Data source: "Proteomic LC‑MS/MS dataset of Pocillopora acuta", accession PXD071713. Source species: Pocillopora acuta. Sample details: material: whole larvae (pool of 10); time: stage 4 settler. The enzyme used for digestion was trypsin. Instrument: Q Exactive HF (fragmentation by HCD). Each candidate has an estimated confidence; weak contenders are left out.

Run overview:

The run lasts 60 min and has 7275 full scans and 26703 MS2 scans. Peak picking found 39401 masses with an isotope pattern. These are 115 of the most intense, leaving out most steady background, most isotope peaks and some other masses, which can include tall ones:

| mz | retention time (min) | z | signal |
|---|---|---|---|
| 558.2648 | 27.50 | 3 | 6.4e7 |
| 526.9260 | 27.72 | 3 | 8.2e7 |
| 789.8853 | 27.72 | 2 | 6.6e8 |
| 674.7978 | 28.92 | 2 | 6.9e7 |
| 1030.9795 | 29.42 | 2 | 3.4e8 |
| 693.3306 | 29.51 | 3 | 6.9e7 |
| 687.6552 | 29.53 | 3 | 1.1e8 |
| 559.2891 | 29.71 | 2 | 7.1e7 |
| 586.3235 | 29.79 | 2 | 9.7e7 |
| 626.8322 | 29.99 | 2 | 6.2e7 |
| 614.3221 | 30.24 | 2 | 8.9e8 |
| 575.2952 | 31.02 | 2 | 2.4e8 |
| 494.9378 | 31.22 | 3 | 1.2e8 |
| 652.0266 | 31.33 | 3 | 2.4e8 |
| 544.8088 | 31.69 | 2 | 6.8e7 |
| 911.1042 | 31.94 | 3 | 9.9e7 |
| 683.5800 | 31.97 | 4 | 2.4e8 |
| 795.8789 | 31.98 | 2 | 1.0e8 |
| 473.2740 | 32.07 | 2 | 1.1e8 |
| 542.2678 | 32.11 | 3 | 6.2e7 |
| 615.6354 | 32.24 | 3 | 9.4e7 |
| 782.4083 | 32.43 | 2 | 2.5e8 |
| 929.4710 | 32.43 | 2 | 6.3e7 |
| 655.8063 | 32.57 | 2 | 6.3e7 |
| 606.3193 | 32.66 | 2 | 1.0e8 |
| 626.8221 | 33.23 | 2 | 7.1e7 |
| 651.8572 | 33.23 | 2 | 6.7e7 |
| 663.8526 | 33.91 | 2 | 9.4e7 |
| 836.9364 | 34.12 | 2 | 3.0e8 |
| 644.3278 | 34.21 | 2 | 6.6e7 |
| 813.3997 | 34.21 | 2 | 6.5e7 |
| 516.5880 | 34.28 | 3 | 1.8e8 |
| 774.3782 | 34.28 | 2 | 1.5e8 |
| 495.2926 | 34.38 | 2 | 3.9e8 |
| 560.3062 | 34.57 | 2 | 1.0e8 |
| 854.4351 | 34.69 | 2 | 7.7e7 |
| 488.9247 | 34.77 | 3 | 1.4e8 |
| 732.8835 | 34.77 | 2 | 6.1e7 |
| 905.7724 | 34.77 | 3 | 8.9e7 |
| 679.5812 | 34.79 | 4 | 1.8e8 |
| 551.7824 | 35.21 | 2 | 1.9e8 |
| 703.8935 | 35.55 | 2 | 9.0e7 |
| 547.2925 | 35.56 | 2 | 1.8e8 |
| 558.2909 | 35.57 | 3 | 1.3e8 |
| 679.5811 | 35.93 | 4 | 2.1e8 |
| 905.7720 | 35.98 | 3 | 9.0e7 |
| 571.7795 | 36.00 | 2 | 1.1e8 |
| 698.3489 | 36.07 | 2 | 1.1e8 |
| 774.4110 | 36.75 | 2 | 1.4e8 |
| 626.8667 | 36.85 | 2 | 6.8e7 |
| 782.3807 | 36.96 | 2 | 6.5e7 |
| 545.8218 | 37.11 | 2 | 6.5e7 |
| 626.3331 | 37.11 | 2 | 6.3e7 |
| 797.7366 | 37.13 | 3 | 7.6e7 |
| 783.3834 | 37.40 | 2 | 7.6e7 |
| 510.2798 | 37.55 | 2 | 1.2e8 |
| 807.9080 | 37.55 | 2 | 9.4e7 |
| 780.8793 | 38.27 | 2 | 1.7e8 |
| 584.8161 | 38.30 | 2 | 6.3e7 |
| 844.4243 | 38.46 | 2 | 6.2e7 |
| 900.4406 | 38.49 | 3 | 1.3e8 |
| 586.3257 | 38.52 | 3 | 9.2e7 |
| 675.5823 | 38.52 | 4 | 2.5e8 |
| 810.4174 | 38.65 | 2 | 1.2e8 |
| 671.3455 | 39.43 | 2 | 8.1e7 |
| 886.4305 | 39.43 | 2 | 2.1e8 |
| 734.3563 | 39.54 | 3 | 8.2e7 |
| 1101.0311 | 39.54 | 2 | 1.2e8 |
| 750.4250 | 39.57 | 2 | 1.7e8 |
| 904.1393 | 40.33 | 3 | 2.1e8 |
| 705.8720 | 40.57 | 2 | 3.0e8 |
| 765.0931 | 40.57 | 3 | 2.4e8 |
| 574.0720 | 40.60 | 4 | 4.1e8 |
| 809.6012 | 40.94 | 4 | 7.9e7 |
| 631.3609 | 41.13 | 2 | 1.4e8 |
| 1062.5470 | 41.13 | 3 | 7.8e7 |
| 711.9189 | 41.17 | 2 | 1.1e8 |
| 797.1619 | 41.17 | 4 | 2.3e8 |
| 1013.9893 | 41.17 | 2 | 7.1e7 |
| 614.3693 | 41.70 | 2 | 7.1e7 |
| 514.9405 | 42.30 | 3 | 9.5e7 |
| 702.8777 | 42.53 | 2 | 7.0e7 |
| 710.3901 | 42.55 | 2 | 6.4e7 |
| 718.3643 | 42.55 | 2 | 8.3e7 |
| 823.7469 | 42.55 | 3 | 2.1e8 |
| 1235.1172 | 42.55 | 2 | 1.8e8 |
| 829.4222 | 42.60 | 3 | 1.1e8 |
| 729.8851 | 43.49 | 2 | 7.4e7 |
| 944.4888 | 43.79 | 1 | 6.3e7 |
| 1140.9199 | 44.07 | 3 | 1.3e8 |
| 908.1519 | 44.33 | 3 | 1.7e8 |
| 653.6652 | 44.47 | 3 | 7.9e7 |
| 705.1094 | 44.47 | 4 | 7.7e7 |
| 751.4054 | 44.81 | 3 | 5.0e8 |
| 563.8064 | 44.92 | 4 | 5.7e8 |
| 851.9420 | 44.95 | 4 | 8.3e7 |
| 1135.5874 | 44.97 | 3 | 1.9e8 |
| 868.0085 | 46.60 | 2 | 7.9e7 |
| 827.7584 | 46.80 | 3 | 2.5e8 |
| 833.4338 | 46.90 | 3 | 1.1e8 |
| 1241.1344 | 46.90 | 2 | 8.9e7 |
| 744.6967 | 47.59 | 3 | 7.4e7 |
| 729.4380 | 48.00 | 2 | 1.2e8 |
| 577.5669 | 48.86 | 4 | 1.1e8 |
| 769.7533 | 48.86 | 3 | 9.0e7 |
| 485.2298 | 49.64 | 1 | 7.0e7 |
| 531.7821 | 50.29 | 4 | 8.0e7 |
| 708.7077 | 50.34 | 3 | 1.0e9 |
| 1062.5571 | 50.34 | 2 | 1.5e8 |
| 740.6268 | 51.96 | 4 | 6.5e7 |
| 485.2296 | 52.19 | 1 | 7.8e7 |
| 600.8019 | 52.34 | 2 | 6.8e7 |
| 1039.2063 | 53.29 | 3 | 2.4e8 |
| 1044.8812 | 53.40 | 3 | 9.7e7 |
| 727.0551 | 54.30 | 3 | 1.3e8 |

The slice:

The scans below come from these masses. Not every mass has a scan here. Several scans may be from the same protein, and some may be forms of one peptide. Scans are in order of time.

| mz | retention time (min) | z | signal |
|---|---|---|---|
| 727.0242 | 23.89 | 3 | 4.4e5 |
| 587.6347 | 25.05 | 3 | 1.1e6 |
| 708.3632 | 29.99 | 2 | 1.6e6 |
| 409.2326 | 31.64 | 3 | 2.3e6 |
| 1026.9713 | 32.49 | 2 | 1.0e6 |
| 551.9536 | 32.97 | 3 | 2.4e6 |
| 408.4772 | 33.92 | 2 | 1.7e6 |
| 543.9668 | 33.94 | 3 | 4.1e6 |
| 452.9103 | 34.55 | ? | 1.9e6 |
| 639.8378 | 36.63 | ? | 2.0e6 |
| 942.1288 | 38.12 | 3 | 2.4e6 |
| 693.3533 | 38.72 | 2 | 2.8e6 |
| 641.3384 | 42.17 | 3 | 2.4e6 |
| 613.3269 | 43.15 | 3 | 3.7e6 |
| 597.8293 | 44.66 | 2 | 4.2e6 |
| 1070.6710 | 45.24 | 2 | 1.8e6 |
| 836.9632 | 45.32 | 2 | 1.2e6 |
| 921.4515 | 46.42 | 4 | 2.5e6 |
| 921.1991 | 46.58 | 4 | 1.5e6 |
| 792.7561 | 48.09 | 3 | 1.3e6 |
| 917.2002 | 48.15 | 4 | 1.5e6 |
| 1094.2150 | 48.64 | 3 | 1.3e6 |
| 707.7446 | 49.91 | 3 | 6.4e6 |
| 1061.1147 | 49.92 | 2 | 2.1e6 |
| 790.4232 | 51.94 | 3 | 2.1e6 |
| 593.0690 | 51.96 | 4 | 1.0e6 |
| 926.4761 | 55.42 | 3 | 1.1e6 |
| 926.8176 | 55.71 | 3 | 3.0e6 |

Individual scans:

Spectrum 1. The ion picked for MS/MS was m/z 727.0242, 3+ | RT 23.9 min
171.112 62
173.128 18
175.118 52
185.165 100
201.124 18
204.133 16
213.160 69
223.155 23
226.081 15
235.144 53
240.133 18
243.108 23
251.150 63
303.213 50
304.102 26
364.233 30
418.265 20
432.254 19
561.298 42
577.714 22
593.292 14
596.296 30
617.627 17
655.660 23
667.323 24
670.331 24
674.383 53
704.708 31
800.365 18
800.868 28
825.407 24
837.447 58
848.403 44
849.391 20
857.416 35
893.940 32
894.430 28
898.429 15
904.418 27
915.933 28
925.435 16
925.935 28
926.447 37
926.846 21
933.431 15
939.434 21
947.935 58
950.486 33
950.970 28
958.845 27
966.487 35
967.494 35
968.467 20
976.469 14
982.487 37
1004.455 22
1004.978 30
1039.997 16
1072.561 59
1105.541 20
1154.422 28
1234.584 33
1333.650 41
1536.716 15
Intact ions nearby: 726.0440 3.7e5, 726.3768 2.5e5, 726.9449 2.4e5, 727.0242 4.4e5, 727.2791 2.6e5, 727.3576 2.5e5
Likeliest peptide: VALSNM(ox)NVVEEKDAEDASLK with an M+1 precursor (fairly high, 90%)
From: Aminopeptidase (pdam_00007280, A0A3M6UN47, Pocillopora damicornis)
Fragment assignments:
171.11,b2
947.94,y17^2
848.40,y8
1333.65,y12
1234.58,y11
915.93,y17-64^2
904.42,y16^2
667.32,y12^2
939.43,y17-17^2
1105.54,y10
418.27,y4
201.12,y4-17^2
1040.00,y19^2

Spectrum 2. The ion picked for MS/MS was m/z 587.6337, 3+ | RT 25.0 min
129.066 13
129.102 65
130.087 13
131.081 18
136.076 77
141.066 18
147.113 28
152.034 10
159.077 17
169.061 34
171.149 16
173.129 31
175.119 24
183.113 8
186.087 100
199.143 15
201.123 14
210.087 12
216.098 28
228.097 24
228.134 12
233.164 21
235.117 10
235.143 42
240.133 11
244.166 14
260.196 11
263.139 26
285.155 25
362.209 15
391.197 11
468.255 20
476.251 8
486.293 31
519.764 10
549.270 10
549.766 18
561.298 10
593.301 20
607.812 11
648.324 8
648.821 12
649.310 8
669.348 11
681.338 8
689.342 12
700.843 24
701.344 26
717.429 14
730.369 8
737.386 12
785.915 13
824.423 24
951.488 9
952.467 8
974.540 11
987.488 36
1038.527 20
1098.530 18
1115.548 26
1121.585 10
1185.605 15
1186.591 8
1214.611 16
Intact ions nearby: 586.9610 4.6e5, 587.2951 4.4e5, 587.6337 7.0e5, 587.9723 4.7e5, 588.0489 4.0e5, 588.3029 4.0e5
Likeliest peptide: GQVVYVQYSNHPELK (fairly high, 90%)
From: RRM domain-containing protein (pdam_00012966, A0A3M6TRY4, Pocillopora damicornis)
Fragment assignments:
186.09,b2
136.08,Y immonium
129.10,y1-18
235.14,internal VY-28
987.49,y8
169.06,b2-17
486.29,y4
147.11,y1
1115.55,y9
263.14,internal VY
285.16,b3
824.42,y7
1098.53,y9-17
549.77,y9-17^2
1214.61,y10
171.15,internal VV-28
199.14,internal VV
362.21,internal VVY
130.09,y1-17
228.13,internal QV
689.34,y11^2
737.39,y6
391.20,internal YVQ
607.81,y10^2
260.20,y2
549.27,y9-18^2
235.12,internal HP
730.37,y12-17^2

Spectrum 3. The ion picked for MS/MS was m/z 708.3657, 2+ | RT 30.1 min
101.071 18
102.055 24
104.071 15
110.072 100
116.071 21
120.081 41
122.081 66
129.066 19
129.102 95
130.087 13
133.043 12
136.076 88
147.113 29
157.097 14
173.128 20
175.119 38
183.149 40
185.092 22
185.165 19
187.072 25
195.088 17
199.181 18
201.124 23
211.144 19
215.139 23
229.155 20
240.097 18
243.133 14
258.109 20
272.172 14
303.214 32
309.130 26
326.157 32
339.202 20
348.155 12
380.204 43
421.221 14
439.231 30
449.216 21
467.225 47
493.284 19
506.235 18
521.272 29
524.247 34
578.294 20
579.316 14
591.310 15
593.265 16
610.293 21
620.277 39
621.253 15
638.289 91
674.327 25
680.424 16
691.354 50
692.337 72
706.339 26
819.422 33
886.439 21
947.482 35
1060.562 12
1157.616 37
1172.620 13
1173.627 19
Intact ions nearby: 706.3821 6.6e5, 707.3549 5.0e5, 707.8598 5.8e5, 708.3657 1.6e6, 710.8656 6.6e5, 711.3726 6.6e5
Likeliest peptide: EQPIQIDLDTSR with an M+1 precursor (high, 99%)
From: Integrin alpha-2 domain-containing protein (PMEA_00012819, A0AAU9WV62, Pocillopora meandrina)
Fragment assignments:
175.12,y1
1157.62,y10
947.48,y8
819.42,y7
706.34,y6
102.06,a1
578.29,b5-18
258.11,b2
101.07,Q immonium
240.10,b2-18
591.31,y5
579.32,y10^2
1060.56,y9

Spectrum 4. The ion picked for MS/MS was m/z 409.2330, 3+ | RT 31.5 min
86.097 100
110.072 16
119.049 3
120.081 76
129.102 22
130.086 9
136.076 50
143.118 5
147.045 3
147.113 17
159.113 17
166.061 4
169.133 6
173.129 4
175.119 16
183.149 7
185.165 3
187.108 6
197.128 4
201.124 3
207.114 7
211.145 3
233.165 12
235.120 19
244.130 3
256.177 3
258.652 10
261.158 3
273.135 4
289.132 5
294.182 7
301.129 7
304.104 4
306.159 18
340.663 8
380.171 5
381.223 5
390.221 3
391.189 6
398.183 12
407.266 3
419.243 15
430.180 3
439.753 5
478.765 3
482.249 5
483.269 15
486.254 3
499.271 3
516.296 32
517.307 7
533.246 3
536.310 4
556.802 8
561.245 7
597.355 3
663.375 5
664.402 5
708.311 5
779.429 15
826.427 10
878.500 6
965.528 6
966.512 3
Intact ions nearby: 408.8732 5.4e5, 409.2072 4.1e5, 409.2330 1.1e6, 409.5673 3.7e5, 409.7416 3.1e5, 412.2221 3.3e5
Likeliest peptide: IFSVDKEIFK (high, 99%)
From: Integrin alpha-2 domain-containing protein (PMEA_00012819, A0AAU9WV62, Pocillopora meandrina)
Fragment assignments:
86.10,L/I immonium
120.08,F immonium
129.10,y1-18
159.11,internal SV-28
147.11,y1
779.43,y6
483.27,y8^2
233.17,a2
130.09,y1-17
556.80,y9^2
294.18,y2
878.50,y7
965.53,y8
187.11,internal SV
439.75,y7^2
664.40,y5
536.31,y4
390.22,y6^2
261.16,b2
486.25,internal DKEI
407.27,y3
244.13,internal DK
Another precursor seems to contribute: YPHYFPIMR, 3+, precursor 408.54. Ions: y1 175.12, y2 306.16, b3 398.18, y3 419.24, y4 516.30, b4 561.25, b5 708.31, y6 826.43

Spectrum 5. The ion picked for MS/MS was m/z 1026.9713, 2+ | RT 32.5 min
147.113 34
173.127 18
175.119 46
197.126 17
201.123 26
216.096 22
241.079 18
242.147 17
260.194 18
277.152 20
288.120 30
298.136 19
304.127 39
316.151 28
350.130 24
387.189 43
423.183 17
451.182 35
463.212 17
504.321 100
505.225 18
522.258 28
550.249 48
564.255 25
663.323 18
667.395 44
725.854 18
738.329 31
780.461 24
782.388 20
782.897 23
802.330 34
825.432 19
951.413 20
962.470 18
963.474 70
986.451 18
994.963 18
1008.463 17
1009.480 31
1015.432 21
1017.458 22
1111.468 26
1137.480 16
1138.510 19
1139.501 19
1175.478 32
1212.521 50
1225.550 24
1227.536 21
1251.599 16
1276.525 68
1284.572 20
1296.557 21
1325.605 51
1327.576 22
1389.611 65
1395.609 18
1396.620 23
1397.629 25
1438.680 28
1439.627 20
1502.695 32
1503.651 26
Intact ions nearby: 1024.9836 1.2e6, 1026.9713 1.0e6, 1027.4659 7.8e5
Likeliest peptide: VTDAYILTC(cam)NVSM(ox)EYEK with an M+1 precursor (high, 99%)
From: Chaperonin (PMEA_00002672, A0AAU9WE93, Pocillopora meandrina)
Fragment assignments:
1276.53,y10
1389.61,y11
1325.61,y11-64
1212.52,y10-64
550.25,b5
387.19,b4
451.18,internal TDAY
802.33,y6
147.11,y1
1175.48,y9
1502.70,y12
738.33,y6-64
288.12,internal TDA
522.26,a5
316.15,b3
201.12,b2
1111.47,y9-64
1017.46,p-18^2
1015.43,y8
298.14,b3-18
663.32,b6
173.13,a2

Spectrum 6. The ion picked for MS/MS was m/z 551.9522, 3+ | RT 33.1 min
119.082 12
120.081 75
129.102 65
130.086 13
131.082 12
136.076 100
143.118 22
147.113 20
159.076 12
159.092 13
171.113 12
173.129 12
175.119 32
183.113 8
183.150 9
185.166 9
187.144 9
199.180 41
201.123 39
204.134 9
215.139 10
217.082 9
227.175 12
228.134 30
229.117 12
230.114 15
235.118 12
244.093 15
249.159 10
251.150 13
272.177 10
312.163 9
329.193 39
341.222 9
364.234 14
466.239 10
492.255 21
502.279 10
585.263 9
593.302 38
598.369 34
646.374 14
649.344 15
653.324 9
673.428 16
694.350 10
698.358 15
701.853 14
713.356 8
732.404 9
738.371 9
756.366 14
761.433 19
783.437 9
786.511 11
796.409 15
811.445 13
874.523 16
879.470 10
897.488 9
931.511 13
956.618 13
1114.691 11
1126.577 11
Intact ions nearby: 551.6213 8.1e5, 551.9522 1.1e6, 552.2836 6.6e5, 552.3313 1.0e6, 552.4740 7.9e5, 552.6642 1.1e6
Likeliest peptide: LLHIEGSFYTYPGR with an M+1 precursor (high, 99%)
From: Integrin alpha-2 domain-containing protein (PMEA_00012819, A0AAU9WV62, Pocillopora meandrina)
Fragment assignments:
136.08,Y immonium
120.08,F immonium
199.18,a2
329.19,y3
593.30,y5
175.12,y1
492.26,y4
756.37,y6
364.23,b3
227.18,b2
879.47,b8-18
732.40,b7-18
312.16,y3-17
897.49,b8

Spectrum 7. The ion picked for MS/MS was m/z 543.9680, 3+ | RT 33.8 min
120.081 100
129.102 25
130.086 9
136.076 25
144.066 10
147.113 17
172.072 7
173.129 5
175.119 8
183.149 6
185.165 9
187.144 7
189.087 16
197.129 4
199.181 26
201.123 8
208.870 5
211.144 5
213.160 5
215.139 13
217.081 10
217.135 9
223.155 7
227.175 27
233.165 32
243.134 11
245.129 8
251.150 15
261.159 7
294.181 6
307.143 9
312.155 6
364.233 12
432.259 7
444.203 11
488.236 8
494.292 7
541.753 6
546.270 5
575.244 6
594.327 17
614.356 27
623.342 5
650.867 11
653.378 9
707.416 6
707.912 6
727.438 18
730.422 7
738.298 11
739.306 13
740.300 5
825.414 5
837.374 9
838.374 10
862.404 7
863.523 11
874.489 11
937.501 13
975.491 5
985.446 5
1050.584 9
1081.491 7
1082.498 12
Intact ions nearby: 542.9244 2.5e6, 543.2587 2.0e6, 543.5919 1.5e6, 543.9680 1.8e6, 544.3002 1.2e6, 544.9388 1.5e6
Likeliest peptide: DTILHIADKESLFK (high, 99%)
From: phosphoethanolamine N-methyltransferase (pdam_00007213, A0A3M6USB1, Pocillopora damicornis)
Fragment assignments:
120.08,F immonium
129.10,y1-18
594.33,y10^2
147.11,y1
189.09,a2
937.50,y8
364.23,internal ILH
650.87,y11^2
217.08,b2
130.09,y1-17
1050.58,y9
494.29,y4
707.91,y12^2 iso1
707.42,y12^2
294.18,y2
312.16,b3-18
623.34,y5
Another precursor seems to contribute: FLGNNPFVYMHC(cam)K, 3+, precursor 542.92. Ions: b2 261.16, y2 307.14, y3 444.20, b5 546.27, y4 575.24, y6 837.37, y8 1081.49

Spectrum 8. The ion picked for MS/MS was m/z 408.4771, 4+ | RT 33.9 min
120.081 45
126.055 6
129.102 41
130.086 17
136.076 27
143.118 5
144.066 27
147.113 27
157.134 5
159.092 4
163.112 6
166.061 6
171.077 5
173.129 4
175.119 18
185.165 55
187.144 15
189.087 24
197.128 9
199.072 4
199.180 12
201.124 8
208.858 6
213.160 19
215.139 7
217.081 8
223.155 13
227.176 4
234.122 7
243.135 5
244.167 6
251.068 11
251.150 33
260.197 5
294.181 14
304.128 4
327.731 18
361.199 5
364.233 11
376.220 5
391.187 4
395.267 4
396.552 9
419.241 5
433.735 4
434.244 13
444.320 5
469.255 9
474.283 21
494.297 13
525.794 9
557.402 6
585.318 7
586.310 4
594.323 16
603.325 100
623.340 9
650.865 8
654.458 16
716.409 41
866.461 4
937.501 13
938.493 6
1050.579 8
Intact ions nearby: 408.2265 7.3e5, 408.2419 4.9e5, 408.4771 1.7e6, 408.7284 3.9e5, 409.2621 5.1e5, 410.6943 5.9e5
Likeliest peptide: DTILHIADKESLFK with an M+1 precursor (high, 99%)
From: phosphoethanolamine N-methyltransferase (pdam_00007213, A0A3M6USB1, Pocillopora damicornis)
Fragment assignments:
120.08,F immonium
129.10,y1-18
251.15,y6^3
147.11,y1
189.09,a2
130.09,y1-17
594.32,y10^2
294.18,y2
494.30,y4
434.24,y11^3
937.50,y8
364.23,internal ILH
623.34,y5
525.79,y9^2
469.26,y8^2
396.55,y10^3
650.87,y11^2
217.08,b2
1050.58,y9
585.32,y10-18^2
376.22,y6^2
433.74,y7^2
866.46,y7
199.07,b2-18

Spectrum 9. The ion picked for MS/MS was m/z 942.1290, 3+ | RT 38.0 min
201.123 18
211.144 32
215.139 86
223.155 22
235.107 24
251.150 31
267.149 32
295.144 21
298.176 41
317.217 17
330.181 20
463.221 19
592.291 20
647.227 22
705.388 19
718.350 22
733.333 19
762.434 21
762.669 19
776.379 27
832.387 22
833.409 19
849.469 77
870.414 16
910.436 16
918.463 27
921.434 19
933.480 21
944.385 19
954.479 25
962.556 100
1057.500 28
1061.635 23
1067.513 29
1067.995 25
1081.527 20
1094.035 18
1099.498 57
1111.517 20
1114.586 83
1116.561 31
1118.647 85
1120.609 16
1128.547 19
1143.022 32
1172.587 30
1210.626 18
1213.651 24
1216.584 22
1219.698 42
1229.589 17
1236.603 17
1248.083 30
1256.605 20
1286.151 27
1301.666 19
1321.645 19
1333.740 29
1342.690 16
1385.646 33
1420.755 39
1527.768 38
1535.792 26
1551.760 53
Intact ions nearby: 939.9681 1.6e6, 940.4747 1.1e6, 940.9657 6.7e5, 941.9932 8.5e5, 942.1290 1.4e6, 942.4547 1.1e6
Likeliest peptide: FFADGVSQGSYHWQVPVSISSSANPR with an M+1 precursor (fairly high, 90%)
From: Aminopeptidase (pdam_00007280, A0A3M6UN47, Pocillopora damicornis)
Fragment assignments:
1114.59,y11
267.15,a2
918.46,y9
1213.65,y12
718.35,y7
295.14,b2
1256.61,y24-17^2
1094.04,y20^2
1229.59,y23^2

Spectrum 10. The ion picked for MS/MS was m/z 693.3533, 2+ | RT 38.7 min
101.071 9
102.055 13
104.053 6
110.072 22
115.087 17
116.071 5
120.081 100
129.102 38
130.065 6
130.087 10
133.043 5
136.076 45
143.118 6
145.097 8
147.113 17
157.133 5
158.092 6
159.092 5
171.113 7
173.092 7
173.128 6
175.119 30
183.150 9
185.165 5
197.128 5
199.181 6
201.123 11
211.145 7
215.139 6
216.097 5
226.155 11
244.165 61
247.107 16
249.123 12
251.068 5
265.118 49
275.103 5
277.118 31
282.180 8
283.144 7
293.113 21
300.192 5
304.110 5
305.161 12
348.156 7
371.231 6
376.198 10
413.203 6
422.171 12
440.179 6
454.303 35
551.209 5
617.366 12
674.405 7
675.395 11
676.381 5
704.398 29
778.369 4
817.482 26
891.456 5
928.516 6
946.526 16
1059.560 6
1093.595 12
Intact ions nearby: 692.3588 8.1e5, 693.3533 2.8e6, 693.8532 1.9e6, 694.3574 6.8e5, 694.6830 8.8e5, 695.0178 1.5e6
Likeliest peptide: EYFEISYPLPK (high, 99%)
From: Aminopeptidase (pdam_00007280, A0A3M6UN47, Pocillopora damicornis)
Fragment assignments:
120.08,F immonium
244.17,y2
265.12,a2
136.08,Y immonium
129.10,y1-18
454.30,y4
277.12,internal FE
704.40,y6
817.48,y7
293.11,b2
147.11,y1
946.53,y8
102.06,a1
1093.60,y9
422.17,b3-18
249.12,internal FE-28
617.37,y5
226.16,y2-18
201.12,internal IS
130.09,y1-17
183.15,internal PL-28
348.16,internal SYP
211.15,internal PL
173.13,internal IS-28
928.52,y8-18
440.18,b3
551.21,b4-18
275.10,b2-18

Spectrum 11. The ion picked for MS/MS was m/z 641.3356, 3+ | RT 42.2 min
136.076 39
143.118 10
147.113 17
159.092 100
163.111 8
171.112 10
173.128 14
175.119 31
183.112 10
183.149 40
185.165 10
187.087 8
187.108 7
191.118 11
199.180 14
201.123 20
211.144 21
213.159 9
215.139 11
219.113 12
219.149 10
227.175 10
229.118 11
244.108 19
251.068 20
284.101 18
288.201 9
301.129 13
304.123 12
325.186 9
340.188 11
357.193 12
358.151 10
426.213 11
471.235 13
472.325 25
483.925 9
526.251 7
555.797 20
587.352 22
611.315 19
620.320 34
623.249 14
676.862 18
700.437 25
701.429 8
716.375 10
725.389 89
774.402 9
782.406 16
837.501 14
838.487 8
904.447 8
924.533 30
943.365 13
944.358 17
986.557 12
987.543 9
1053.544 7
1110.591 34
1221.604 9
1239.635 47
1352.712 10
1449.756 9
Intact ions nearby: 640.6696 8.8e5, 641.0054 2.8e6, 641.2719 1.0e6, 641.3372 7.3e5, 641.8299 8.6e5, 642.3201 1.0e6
Likeliest peptide: LGWNPIEGESHLDALLR with an M+2 precursor (high, 98%)
From: Aminopeptidase (pdam_00007280, A0A3M6UN47, Pocillopora damicornis)
Fragment assignments:
159.09,W immonium
725.39,y13^2
1239.64,y11
183.15,internal PI-28
1110.59,y10
620.32,y11^2
175.12,y1
924.53,y8
472.33,y4
700.44,y6
587.35,y5
211.14,internal PI
201.12,internal LD-28
555.80,y10^2
244.11,internal GW
611.32,y11-18^2
676.86,y12^2
782.41,y14^2
837.50,y7
199.18,internal LL-28
471.24,b4
301.13,internal WN
357.19,b3
229.12,internal LD
340.19,internal PIE
143.12,a2
1352.71,y12
358.15,internal GWN
171.11,b2
227.18,internal LL
716.38,y13-18^2
1449.76,y13
288.20,y2
325.19,internal NPI
526.25,internal PIEGE

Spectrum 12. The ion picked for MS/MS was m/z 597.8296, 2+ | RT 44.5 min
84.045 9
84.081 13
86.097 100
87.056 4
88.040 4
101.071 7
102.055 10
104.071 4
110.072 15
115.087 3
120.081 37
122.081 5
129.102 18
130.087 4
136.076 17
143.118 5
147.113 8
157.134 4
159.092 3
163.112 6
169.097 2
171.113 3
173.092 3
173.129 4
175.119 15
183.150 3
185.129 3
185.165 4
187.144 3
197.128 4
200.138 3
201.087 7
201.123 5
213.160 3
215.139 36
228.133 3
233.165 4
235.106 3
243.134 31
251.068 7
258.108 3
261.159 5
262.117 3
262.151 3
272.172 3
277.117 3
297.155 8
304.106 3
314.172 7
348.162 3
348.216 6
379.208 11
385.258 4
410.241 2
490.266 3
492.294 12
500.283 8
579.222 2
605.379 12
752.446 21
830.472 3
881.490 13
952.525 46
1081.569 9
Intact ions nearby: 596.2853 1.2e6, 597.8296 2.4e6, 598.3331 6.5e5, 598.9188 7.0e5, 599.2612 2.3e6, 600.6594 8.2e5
Likeliest peptide: LEAEFLLGFR (high, 99%)
From: DDHD domain-containing protein (pdam_00003541, A0A3M6V6I8, Pocillopora damicornis)
Fragment assignments:
86.10,L/I immonium
952.53,y8
120.08,F immonium
215.14,a2
243.13,b2
752.45,y6
175.12,y1
881.49,y7
605.38,y5
492.29,y4
379.21,y3
102.06,E immonium
84.05,E-18 immonium
1081.57,y9
314.17,b3
201.09,internal EA
261.16,internal FL
143.12,internal LG-28
233.17,internal FL-28
173.09,internal EA-28
171.11,internal LG
277.12,internal EF

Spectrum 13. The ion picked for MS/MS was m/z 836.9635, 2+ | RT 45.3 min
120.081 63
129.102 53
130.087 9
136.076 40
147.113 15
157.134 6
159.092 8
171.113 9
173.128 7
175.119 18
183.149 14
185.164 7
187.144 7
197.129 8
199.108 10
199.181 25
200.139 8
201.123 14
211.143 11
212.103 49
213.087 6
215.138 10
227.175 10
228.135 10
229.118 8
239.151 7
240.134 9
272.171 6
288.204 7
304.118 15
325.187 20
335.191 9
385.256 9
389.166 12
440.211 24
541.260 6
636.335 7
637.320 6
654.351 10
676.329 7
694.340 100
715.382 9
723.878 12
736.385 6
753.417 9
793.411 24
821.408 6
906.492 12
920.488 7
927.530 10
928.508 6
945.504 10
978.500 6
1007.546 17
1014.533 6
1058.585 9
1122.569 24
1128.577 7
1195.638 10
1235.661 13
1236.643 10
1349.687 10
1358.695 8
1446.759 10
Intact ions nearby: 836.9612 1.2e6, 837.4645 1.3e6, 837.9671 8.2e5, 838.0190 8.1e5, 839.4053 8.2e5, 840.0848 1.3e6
Likeliest peptide: IIPNLDTLVPFDSTK (high, 99%)
From: Propionyl-CoA carboxylase beta chain, mitochondrial (PMEA_00024759, A0AAU9XKD3, Pocillopora meandrina)
Fragment assignments:
694.34,y6
120.08,F immonium
129.10,y1-18
199.18,a2
793.41,y7
1122.57,y10
440.21,internal PNLD
325.19,internal IPN
1007.55,y9
147.11,y1
1235.66,y11
723.88,y13^2
906.49,y8
1349.69,y12
1446.76,y13
227.18,b2
130.09,y1-17
335.19,y3
676.33,y6-18
541.26,internal PNLDT

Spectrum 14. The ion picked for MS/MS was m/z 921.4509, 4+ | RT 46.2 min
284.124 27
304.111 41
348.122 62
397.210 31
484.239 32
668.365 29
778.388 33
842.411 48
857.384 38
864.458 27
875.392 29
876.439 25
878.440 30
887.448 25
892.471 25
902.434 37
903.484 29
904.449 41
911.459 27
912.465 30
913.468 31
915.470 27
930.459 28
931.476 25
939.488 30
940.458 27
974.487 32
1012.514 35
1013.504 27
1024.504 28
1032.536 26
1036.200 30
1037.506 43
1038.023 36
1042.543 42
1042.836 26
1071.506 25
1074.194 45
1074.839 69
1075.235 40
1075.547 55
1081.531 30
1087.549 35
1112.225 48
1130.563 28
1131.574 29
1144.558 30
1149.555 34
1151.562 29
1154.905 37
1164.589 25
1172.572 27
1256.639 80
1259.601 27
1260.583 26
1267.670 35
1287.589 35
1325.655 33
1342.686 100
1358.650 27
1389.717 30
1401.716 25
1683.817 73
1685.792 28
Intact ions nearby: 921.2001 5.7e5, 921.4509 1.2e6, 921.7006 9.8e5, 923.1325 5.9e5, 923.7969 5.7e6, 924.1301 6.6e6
Likeliest peptide: AM(ox)ELDALANSHPIEVPVGHPGEIDEIFDAISYSK with an M+2 precursor (medium, 80%) / AM(ox)ELDALAN(deam)SHPIEVPVGHPGEIDEIFDAISYSK with an M+1 precursor (very low, 10%)
A deamidated peptide is hard to tell from a heavier isotope of the unmodified one.
From: Aminopeptidase (pdam_00007280, A0A3M6UN47, Pocillopora damicornis)
Fragment assignments (top candidate):
1256.64,y23^2
1683.82,y15
348.12,b3
842.41,y15^2
1074.19,y30^3
1037.51,y19^2
1154.91,y32^3
902.43,b17^2
1287.59,y11
974.49,y27^3
484.24,y4
397.21,y3
668.37,y6
1151.56,y21^2
930.46,y8
1172.57,y10
284.12,b3-64

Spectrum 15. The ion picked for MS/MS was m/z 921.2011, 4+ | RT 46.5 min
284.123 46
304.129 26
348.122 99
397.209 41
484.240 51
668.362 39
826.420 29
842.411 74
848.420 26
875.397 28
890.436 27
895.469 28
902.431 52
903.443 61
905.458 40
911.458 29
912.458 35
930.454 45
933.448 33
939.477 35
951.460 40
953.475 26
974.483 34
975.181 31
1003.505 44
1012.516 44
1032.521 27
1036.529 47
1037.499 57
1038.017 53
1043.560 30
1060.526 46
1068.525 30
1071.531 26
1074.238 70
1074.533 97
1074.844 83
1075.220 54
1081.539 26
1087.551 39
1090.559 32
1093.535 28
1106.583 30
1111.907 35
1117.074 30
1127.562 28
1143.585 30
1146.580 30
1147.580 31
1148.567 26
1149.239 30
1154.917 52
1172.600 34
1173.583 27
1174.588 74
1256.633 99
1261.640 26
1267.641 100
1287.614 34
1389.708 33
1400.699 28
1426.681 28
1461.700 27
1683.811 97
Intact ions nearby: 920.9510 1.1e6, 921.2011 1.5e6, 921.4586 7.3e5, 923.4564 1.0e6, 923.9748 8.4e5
Likeliest peptide: AM(ox)ELDALANSHPIEVPVGHPGEIDEIFDAISYSK with an M+1 precursor (medium, 80%) / AM(ox)ELDALAN(deam)SHPIEVPVGHPGEIDEIFDAISYSK (very low, 10%)
A deamidated peptide is hard to tell from a heavier isotope of the unmodified one.
From: Aminopeptidase (pdam_00007280, A0A3M6UN47, Pocillopora damicornis)
Fragment assignments (top candidate):
348.12,b3
1256.63,y23^2
1683.81,y15
842.41,y15^2
1037.50,y19^2
1154.92,y32^3
902.43,y16-17^2
484.24,y4
284.12,b3-64
930.45,y8
397.21,y3
668.36,y6
912.46,y8-18
1111.91,y31^3
974.48,y27^3
1287.61,y11
1400.70,y12

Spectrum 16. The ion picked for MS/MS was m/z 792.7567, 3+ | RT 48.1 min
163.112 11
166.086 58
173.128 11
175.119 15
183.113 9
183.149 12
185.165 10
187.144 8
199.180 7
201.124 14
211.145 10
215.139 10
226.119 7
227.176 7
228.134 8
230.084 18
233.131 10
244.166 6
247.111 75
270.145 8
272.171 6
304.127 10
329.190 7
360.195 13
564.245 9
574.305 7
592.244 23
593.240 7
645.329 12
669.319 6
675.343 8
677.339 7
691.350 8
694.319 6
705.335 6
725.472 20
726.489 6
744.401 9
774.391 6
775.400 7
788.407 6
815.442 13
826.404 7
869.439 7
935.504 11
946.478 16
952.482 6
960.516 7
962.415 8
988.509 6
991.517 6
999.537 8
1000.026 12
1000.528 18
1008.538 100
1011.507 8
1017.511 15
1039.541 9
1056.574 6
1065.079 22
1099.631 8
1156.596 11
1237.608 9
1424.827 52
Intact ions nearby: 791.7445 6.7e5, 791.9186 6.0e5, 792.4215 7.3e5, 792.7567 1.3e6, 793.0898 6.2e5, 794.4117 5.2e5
Likeliest peptide: VM(ox)IPQDNHPEVNFIGLLIGPR with an M+1 precursor (fairly high, 90%)
From: Branchpoint-bridging protein (pdam_00014127, A0A3M6UN50, Pocillopora damicornis)
Fragment assignments:
1008.54,y18^2
247.11,b2
1424.83,y13
592.24,internal PQDNH
1065.08,y19^2
725.47,y7
1000.53,y18-17^2 iso1
175.12,y1
360.20,b3
1000.03,y18-17^2
183.11,b2-64
999.54,y18-18^2
329.19,y3
1056.57,y19-17^2
272.17,y2

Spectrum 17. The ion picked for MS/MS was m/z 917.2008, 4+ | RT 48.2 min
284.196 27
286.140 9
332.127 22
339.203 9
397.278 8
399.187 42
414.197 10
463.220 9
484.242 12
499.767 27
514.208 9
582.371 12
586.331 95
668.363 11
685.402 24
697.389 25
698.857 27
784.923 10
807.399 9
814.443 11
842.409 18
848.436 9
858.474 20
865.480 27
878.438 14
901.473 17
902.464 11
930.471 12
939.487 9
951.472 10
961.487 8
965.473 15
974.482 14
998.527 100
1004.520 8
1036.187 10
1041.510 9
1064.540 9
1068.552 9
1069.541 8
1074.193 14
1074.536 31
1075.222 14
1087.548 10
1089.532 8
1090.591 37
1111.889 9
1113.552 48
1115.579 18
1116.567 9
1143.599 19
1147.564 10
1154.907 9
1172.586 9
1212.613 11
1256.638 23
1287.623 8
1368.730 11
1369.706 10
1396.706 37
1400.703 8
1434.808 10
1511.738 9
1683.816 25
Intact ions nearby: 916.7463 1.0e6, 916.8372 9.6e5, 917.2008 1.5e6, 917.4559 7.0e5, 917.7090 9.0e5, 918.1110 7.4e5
Likeliest peptide: AMELDALANSHPIEVPVGHPGEIDEIFDAISYSK with an M+1 precursor (medium, 75%) / AMELDALAN(deam)SHPIEVPVGHPGEIDEIFDAISYSK (very low, 15%)
A deamidated peptide is hard to tell from a heavier isotope of the unmodified one.
From: Aminopeptidase (pdam_00007280, A0A3M6UN47, Pocillopora damicornis)
Fragment assignments (top candidate):
1074.54,y30^3 iso1
1683.82,y15
1256.64,y23^2
332.13,b3
842.41,y15^2
974.48,y27^3
1074.19,y30^3
484.24,y4
930.47,y8
668.36,y6
1154.91,y32^3
1111.89,y31^3
1172.59,y10
1511.74,y13-18
961.49,b27^3
1287.62,y11
1400.70,y12

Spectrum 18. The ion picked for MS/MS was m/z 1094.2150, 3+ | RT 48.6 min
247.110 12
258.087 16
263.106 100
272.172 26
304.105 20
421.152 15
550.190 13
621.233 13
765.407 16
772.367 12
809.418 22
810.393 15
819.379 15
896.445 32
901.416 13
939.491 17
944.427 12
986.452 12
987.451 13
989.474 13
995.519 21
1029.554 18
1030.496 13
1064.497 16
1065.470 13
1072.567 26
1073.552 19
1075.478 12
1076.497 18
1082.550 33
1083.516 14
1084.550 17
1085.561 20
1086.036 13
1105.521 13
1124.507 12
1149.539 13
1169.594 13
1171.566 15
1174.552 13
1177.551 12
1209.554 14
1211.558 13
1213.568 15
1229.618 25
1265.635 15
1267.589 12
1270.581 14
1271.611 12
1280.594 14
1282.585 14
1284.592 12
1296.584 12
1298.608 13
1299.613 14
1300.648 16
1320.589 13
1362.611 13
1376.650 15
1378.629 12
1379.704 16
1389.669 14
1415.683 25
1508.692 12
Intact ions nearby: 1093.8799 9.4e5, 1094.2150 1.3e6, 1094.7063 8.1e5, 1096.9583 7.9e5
Likeliest peptide: TLHVSNIPDTATEEELIDAFSVSGTVTEFR with an M+2 precursor (fairly high, 90%)
From: RRM domain-containing protein (pdam_00012966, A0A3M6TRY4, Pocillopora damicornis)
Fragment assignments:
1082.55,y10
896.45,y8
1229.62,y11
1415.68,y13
809.42,y7
995.52,y9
1300.65,y12

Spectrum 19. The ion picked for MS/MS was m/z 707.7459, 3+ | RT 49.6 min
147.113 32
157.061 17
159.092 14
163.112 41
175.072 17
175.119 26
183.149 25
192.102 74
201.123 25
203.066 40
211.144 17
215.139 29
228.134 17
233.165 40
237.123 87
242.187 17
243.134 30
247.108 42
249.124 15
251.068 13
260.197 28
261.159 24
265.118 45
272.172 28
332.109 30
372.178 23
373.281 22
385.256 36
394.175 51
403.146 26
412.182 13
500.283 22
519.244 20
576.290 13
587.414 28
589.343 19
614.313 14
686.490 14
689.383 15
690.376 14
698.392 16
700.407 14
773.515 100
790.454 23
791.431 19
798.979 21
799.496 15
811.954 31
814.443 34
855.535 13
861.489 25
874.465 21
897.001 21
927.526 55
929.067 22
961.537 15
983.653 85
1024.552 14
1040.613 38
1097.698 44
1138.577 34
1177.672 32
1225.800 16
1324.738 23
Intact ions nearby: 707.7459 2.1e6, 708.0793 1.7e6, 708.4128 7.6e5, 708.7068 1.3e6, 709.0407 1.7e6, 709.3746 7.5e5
Likeliest peptide: YTFIEELKNPLSVTILIK (high, 99%)
From: Chaperonin (PMEA_00002672, A0AAU9WE93, Pocillopora meandrina)
Fragment assignments:
773.52,y7
237.12,a2
983.65,y9
394.18,b3-18
265.12,b2
1097.70,y10
247.11,b2-18
1138.58,b9
147.11,y1
587.41,y5
260.20,y2
372.18,internal IEE
790.45,y14-17^2
373.28,y3
929.07,y16^2
798.98,y14^2
519.24,internal FIEE
242.19,y2-18
1225.80,y11
686.49,y6
1024.55,b8
855.54,y15^2
412.18,b3
Another precursor seems to contribute: SDEAVNLAFHILNTVDIPR, 3+, precursor 708.71. Ions: y1 175.12, b2 203.07, y2 272.17, b3 332.11, y3 385.26, b4 403.15, y4 500.28, y7 814.44, y8 927.53, y9 1040.61, y10 1177.67, y11 1324.74

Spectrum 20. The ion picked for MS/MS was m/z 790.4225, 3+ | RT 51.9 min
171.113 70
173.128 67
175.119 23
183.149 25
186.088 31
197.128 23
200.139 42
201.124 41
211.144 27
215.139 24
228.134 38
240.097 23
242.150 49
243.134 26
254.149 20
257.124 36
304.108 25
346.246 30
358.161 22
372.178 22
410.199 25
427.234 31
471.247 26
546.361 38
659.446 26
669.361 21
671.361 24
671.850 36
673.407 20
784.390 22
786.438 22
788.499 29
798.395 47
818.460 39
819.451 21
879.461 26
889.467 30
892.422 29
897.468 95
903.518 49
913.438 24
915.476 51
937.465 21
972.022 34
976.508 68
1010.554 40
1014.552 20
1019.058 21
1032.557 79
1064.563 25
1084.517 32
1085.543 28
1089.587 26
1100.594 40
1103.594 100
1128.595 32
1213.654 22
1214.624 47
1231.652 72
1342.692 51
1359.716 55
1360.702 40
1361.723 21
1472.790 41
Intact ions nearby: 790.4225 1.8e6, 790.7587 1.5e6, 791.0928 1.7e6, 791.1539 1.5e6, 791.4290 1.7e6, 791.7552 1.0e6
Likeliest peptide: LGAGQIEEVIQQAEDELSLAKK (high, 99%)
From: NADH dehydrogenase [ubiquinone] 1 alpha subcomplex subunit 5 (PMEA_00005564, A0AAU9WHB3, Pocillopora meandrina)
Fragment assignments:
1103.59,y10
897.47,b9
1032.56,y9
1231.65,y11
171.11,b2
173.13,internal LS-28
1359.72,y12
1342.69,y12-17
915.48,y16^2
242.15,b3
903.52,y8
798.40,b8
1214.62,y11-17
200.14,internal AK
201.12,internal LS
1472.79,y13
1010.55,b10
546.36,y5
257.12,internal QQ
671.85,y12-17^2
972.02,y17^2
1128.60,y21^2
427.23,b5
186.09,internal GQ
346.25,y3
788.50,y7
243.13,internal IE
471.25,internal IEEV
879.46,b9-18
659.45,y6
1064.56,y19^2
410.20,b5-17
671.36,y12-18^2
215.14,internal IE-28
786.44,y14^2
372.18,internal IEE
1213.65,y11-18
358.16,internal EEV
669.36,b7
1014.55,y9-18

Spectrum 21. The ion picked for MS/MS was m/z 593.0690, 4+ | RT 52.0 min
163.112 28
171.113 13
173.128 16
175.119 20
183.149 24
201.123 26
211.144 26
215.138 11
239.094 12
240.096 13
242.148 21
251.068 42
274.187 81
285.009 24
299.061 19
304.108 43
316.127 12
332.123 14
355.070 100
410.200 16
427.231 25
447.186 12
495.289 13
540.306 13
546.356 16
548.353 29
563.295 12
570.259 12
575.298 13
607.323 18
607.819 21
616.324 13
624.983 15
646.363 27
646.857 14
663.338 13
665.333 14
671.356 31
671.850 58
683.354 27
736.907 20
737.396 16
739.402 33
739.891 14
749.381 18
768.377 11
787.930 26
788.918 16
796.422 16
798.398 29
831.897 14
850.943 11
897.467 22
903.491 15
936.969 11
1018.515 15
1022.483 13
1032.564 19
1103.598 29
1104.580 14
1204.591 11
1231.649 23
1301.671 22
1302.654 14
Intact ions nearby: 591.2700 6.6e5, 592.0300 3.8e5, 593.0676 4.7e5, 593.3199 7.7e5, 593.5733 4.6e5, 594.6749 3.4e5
The same neutral mass as scan 20, in a different charge state and at about the same time. The peaks in common include scan 20's b3, b5, b8, b9, y5, y9, y10 and y11.
Likeliest peptide: LGAGQIEEVIQQAEDELSLAKK (high, 99%)
From: NADH dehydrogenase [ubiquinone] 1 alpha subcomplex subunit 5 (PMEA_00005564, A0AAU9WHB3, Pocillopora meandrina)
Fragment assignments:
671.85,y12-17^2
671.36,y12-18^2
1103.60,y10
798.40,b8
427.23,b5
1231.65,y11
897.47,b9
607.82,y11-17^2
242.15,b3
736.91,y13^2
1032.56,y9
607.32,y11-18^2
546.36,y5
410.20,b5-17
540.31,b6
616.32,y11^2
171.11,b2
850.94,y15^2

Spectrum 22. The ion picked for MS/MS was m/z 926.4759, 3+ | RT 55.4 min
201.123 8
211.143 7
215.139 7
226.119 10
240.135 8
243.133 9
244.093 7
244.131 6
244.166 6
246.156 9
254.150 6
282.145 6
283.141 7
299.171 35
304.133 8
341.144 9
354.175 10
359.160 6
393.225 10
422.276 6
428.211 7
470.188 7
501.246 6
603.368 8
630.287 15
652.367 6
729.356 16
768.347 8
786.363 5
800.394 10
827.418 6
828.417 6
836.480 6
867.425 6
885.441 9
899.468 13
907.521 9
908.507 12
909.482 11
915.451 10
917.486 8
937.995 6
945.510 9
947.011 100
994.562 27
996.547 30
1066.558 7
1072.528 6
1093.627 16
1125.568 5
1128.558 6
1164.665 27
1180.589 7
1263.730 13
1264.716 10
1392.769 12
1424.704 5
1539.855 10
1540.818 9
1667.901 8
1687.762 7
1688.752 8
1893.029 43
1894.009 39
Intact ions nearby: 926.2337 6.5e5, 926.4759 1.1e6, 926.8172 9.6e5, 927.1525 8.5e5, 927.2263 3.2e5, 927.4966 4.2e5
Likeliest peptide: NAIEDGSVVPGAGAFEVAVSAALTEFKK (fairly high, 90%)
From: Chaperonin (PMEA_00002672, A0AAU9WE93, Pocillopora meandrina)
Fragment assignments:
947.01,y19^2
1893.03,y19
299.17,b3
996.55,y20^2
1164.67,y11
994.56,y9
1093.63,y10
1263.73,y12
1392.77,y13
354.18,internal PGAGA
1539.86,y14
226.12,internal PGA
907.52,y8
243.13,internal IE
885.44,b9
768.35,b8-18
1667.90,y16
428.21,b4
215.14,internal LT
283.14,internal PGAG
867.43,b9-18
282.15,b3-17
938.00,y19-18^2
836.48,y7
652.37,y5
422.28,y3
244.13,internal GSV
501.25,internal PGAGAF
254.15,internal VPG
786.36,b8

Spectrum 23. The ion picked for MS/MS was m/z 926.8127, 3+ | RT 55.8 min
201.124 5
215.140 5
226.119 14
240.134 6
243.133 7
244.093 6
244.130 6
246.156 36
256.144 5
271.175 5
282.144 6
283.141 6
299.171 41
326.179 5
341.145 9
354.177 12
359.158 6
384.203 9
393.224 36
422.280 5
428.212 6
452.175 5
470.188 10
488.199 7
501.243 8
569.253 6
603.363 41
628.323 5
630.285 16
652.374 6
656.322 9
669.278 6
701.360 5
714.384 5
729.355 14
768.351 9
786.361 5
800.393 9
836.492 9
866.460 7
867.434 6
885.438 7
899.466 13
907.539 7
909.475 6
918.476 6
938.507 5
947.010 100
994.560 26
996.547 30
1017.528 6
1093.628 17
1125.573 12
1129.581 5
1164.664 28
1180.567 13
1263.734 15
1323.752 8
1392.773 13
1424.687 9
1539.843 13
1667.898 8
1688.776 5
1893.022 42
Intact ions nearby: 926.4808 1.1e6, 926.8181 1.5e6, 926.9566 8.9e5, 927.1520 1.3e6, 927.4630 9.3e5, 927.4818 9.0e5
Likeliest peptide: NAIEDGSVVPGAGAFEVAVSAALTEFKK with an M+1 precursor (high, 99%)
From: Chaperonin (PMEA_00002672, A0AAU9WE93, Pocillopora meandrina)
Fragment assignments:
947.01,y19^2
1893.02,y19
299.17,b3
996.55,y20^2
1164.66,y11
994.56,y9
1093.63,y10
1263.73,y12
226.12,internal PGA
1392.77,y13
1539.84,y14
354.18,internal PGAGA
836.49,y7
768.35,b8-18
1667.90,y16
885.44,b9
907.54,y8
243.13,internal IE
282.14,b3-17
359.16,internal DGSV
244.13,internal GSV
283.14,internal PGAG
669.28,b7-18
867.43,b9-18
652.37,y5
428.21,b4
938.51,y19-17^2
422.28,y3
215.14,internal LT
786.36,b8
271.18,a3

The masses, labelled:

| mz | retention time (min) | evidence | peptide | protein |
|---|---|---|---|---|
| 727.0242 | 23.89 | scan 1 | VALSNM(ox)NVVEEKDAEDASLK with an M+1 precursor | Aminopeptidase (A0A3M6UN47) |
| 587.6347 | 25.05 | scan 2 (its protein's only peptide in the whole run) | GQVVYVQYSNHPELK | RRM domain-containing protein (A0A3M6TRY4) (rests on one peptide) |
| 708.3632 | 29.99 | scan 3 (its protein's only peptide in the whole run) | EQPIQIDLDTSR with an M+1 precursor | Integrin alpha-2 domain-containing protein (A0AAU9WV62) (rests on one peptide) |
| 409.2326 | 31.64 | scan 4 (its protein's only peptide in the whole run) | IFSVDKEIFK | Integrin alpha-2 domain-containing protein (A0AAU9WV62) (rests on one peptide) |
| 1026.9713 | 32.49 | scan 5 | VTDAYILTC(cam)NVSM(ox)EYEK with an M+1 precursor | Chaperonin (A0AAU9WE93) |
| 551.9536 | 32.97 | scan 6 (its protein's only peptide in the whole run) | LLHIEGSFYTYPGR with an M+1 precursor | Integrin alpha-2 domain-containing protein (A0AAU9WV62) (rests on one peptide) |
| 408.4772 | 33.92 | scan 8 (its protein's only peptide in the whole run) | DTILHIADKESLFK with an M+1 precursor | phosphoethanolamine N-methyltransferase (A0A3M6USB1) (rests on one peptide) |
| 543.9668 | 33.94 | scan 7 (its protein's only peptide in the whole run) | DTILHIADKESLFK | phosphoethanolamine N-methyltransferase (A0A3M6USB1) (rests on one peptide) |
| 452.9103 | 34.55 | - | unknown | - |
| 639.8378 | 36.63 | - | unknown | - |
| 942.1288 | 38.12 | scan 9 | FFADGVSQGSYHWQVPVSISSSANPR with an M+1 precursor | Aminopeptidase (A0A3M6UN47) |
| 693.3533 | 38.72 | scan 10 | EYFEISYPLPK | Aminopeptidase (A0A3M6UN47) |
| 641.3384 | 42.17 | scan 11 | LGWNPIEGESHLDALLR with an M+2 precursor | Aminopeptidase (A0A3M6UN47) |
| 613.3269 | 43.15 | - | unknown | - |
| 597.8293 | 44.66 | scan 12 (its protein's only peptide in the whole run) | LEAEFLLGFR | DDHD domain-containing protein (A0A3M6V6I8) (rests on one peptide) |
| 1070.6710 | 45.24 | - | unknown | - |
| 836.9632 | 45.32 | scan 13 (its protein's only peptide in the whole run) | IIPNLDTLVPFDSTK | Propionyl-CoA carboxylase beta chain, mitochondrial (A0AAU9XKD3) (rests on one peptide) |
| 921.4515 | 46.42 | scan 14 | AM(ox)ELDALANSHPIEVPVGHPGEIDEIFDAISYSK with an M+2 precursor (uncertain) | Aminopeptidase (A0A3M6UN47) |
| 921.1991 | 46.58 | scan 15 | AM(ox)ELDALANSHPIEVPVGHPGEIDEIFDAISYSK with an M+1 precursor (uncertain) | Aminopeptidase (A0A3M6UN47) |
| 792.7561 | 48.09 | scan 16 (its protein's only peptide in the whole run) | VM(ox)IPQDNHPEVNFIGLLIGPR with an M+1 precursor | Branchpoint-bridging protein (A0A3M6UN50) (rests on one peptide) |
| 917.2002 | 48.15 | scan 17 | AMELDALANSHPIEVPVGHPGEIDEIFDAISYSK with an M+1 precursor (uncertain) | Aminopeptidase (A0A3M6UN47) |
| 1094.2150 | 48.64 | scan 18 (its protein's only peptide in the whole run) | TLHVSNIPDTATEEELIDAFSVSGTVTEFR with an M+2 precursor | RRM domain-containing protein (A0A3M6TRY4) (rests on one peptide) |
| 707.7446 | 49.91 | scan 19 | YTFIEELKNPLSVTILIK | Chaperonin (A0AAU9WE93) |
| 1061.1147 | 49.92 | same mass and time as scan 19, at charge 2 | YTFIEELKNPLSVTILIK | Chaperonin (A0AAU9WE93) |
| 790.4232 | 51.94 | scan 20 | LGAGQIEEVIQQAEDELSLAKK | NADH dehydrogenase [ubiquinone] 1 alpha subcomplex subunit 5 (A0AAU9WHB3) |
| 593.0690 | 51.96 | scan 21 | LGAGQIEEVIQQAEDELSLAKK | NADH dehydrogenase [ubiquinone] 1 alpha subcomplex subunit 5 (A0AAU9WHB3) |
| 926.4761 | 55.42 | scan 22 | NAIEDGSVVPGAGAFEVAVSAALTEFKK | Chaperonin (A0AAU9WE93) |
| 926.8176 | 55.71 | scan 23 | NAIEDGSVVPGAGAFEVAVSAALTEFKK with an M+1 precursor | Chaperonin (A0AAU9WE93) |

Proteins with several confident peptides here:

- Scans 1, 9, 10, 11, 14, 15 and 17: 5 peptides of Aminopeptidase (pdam_00007280, A0A3M6UN47, Pocillopora damicornis). These scans cover residues 166-185, 248-258, 361-394, 480-505 and 642-658 of its 865 residues.
- Scans 2 and 18: 2 peptides of RRM domain-containing protein (pdam_00012966, A0A3M6TRY4, Pocillopora damicornis). These scans cover residues 108-122 and 445-474 of its 522 residues.
- Scans 3, 4 and 6: 3 peptides of Integrin alpha-2 domain-containing protein (PMEA_00012819, A0AAU9WV62, Pocillopora meandrina). These scans cover residues 131-144, 696-705 and 733-744 of its 1080 residues.
- Scans 5, 19, 22 and 23: 3 peptides of Chaperonin (PMEA_00002672, A0AAU9WE93, Pocillopora meandrina). These scans cover residues 225-241, 360-377 and 400-427 of its 531 residues.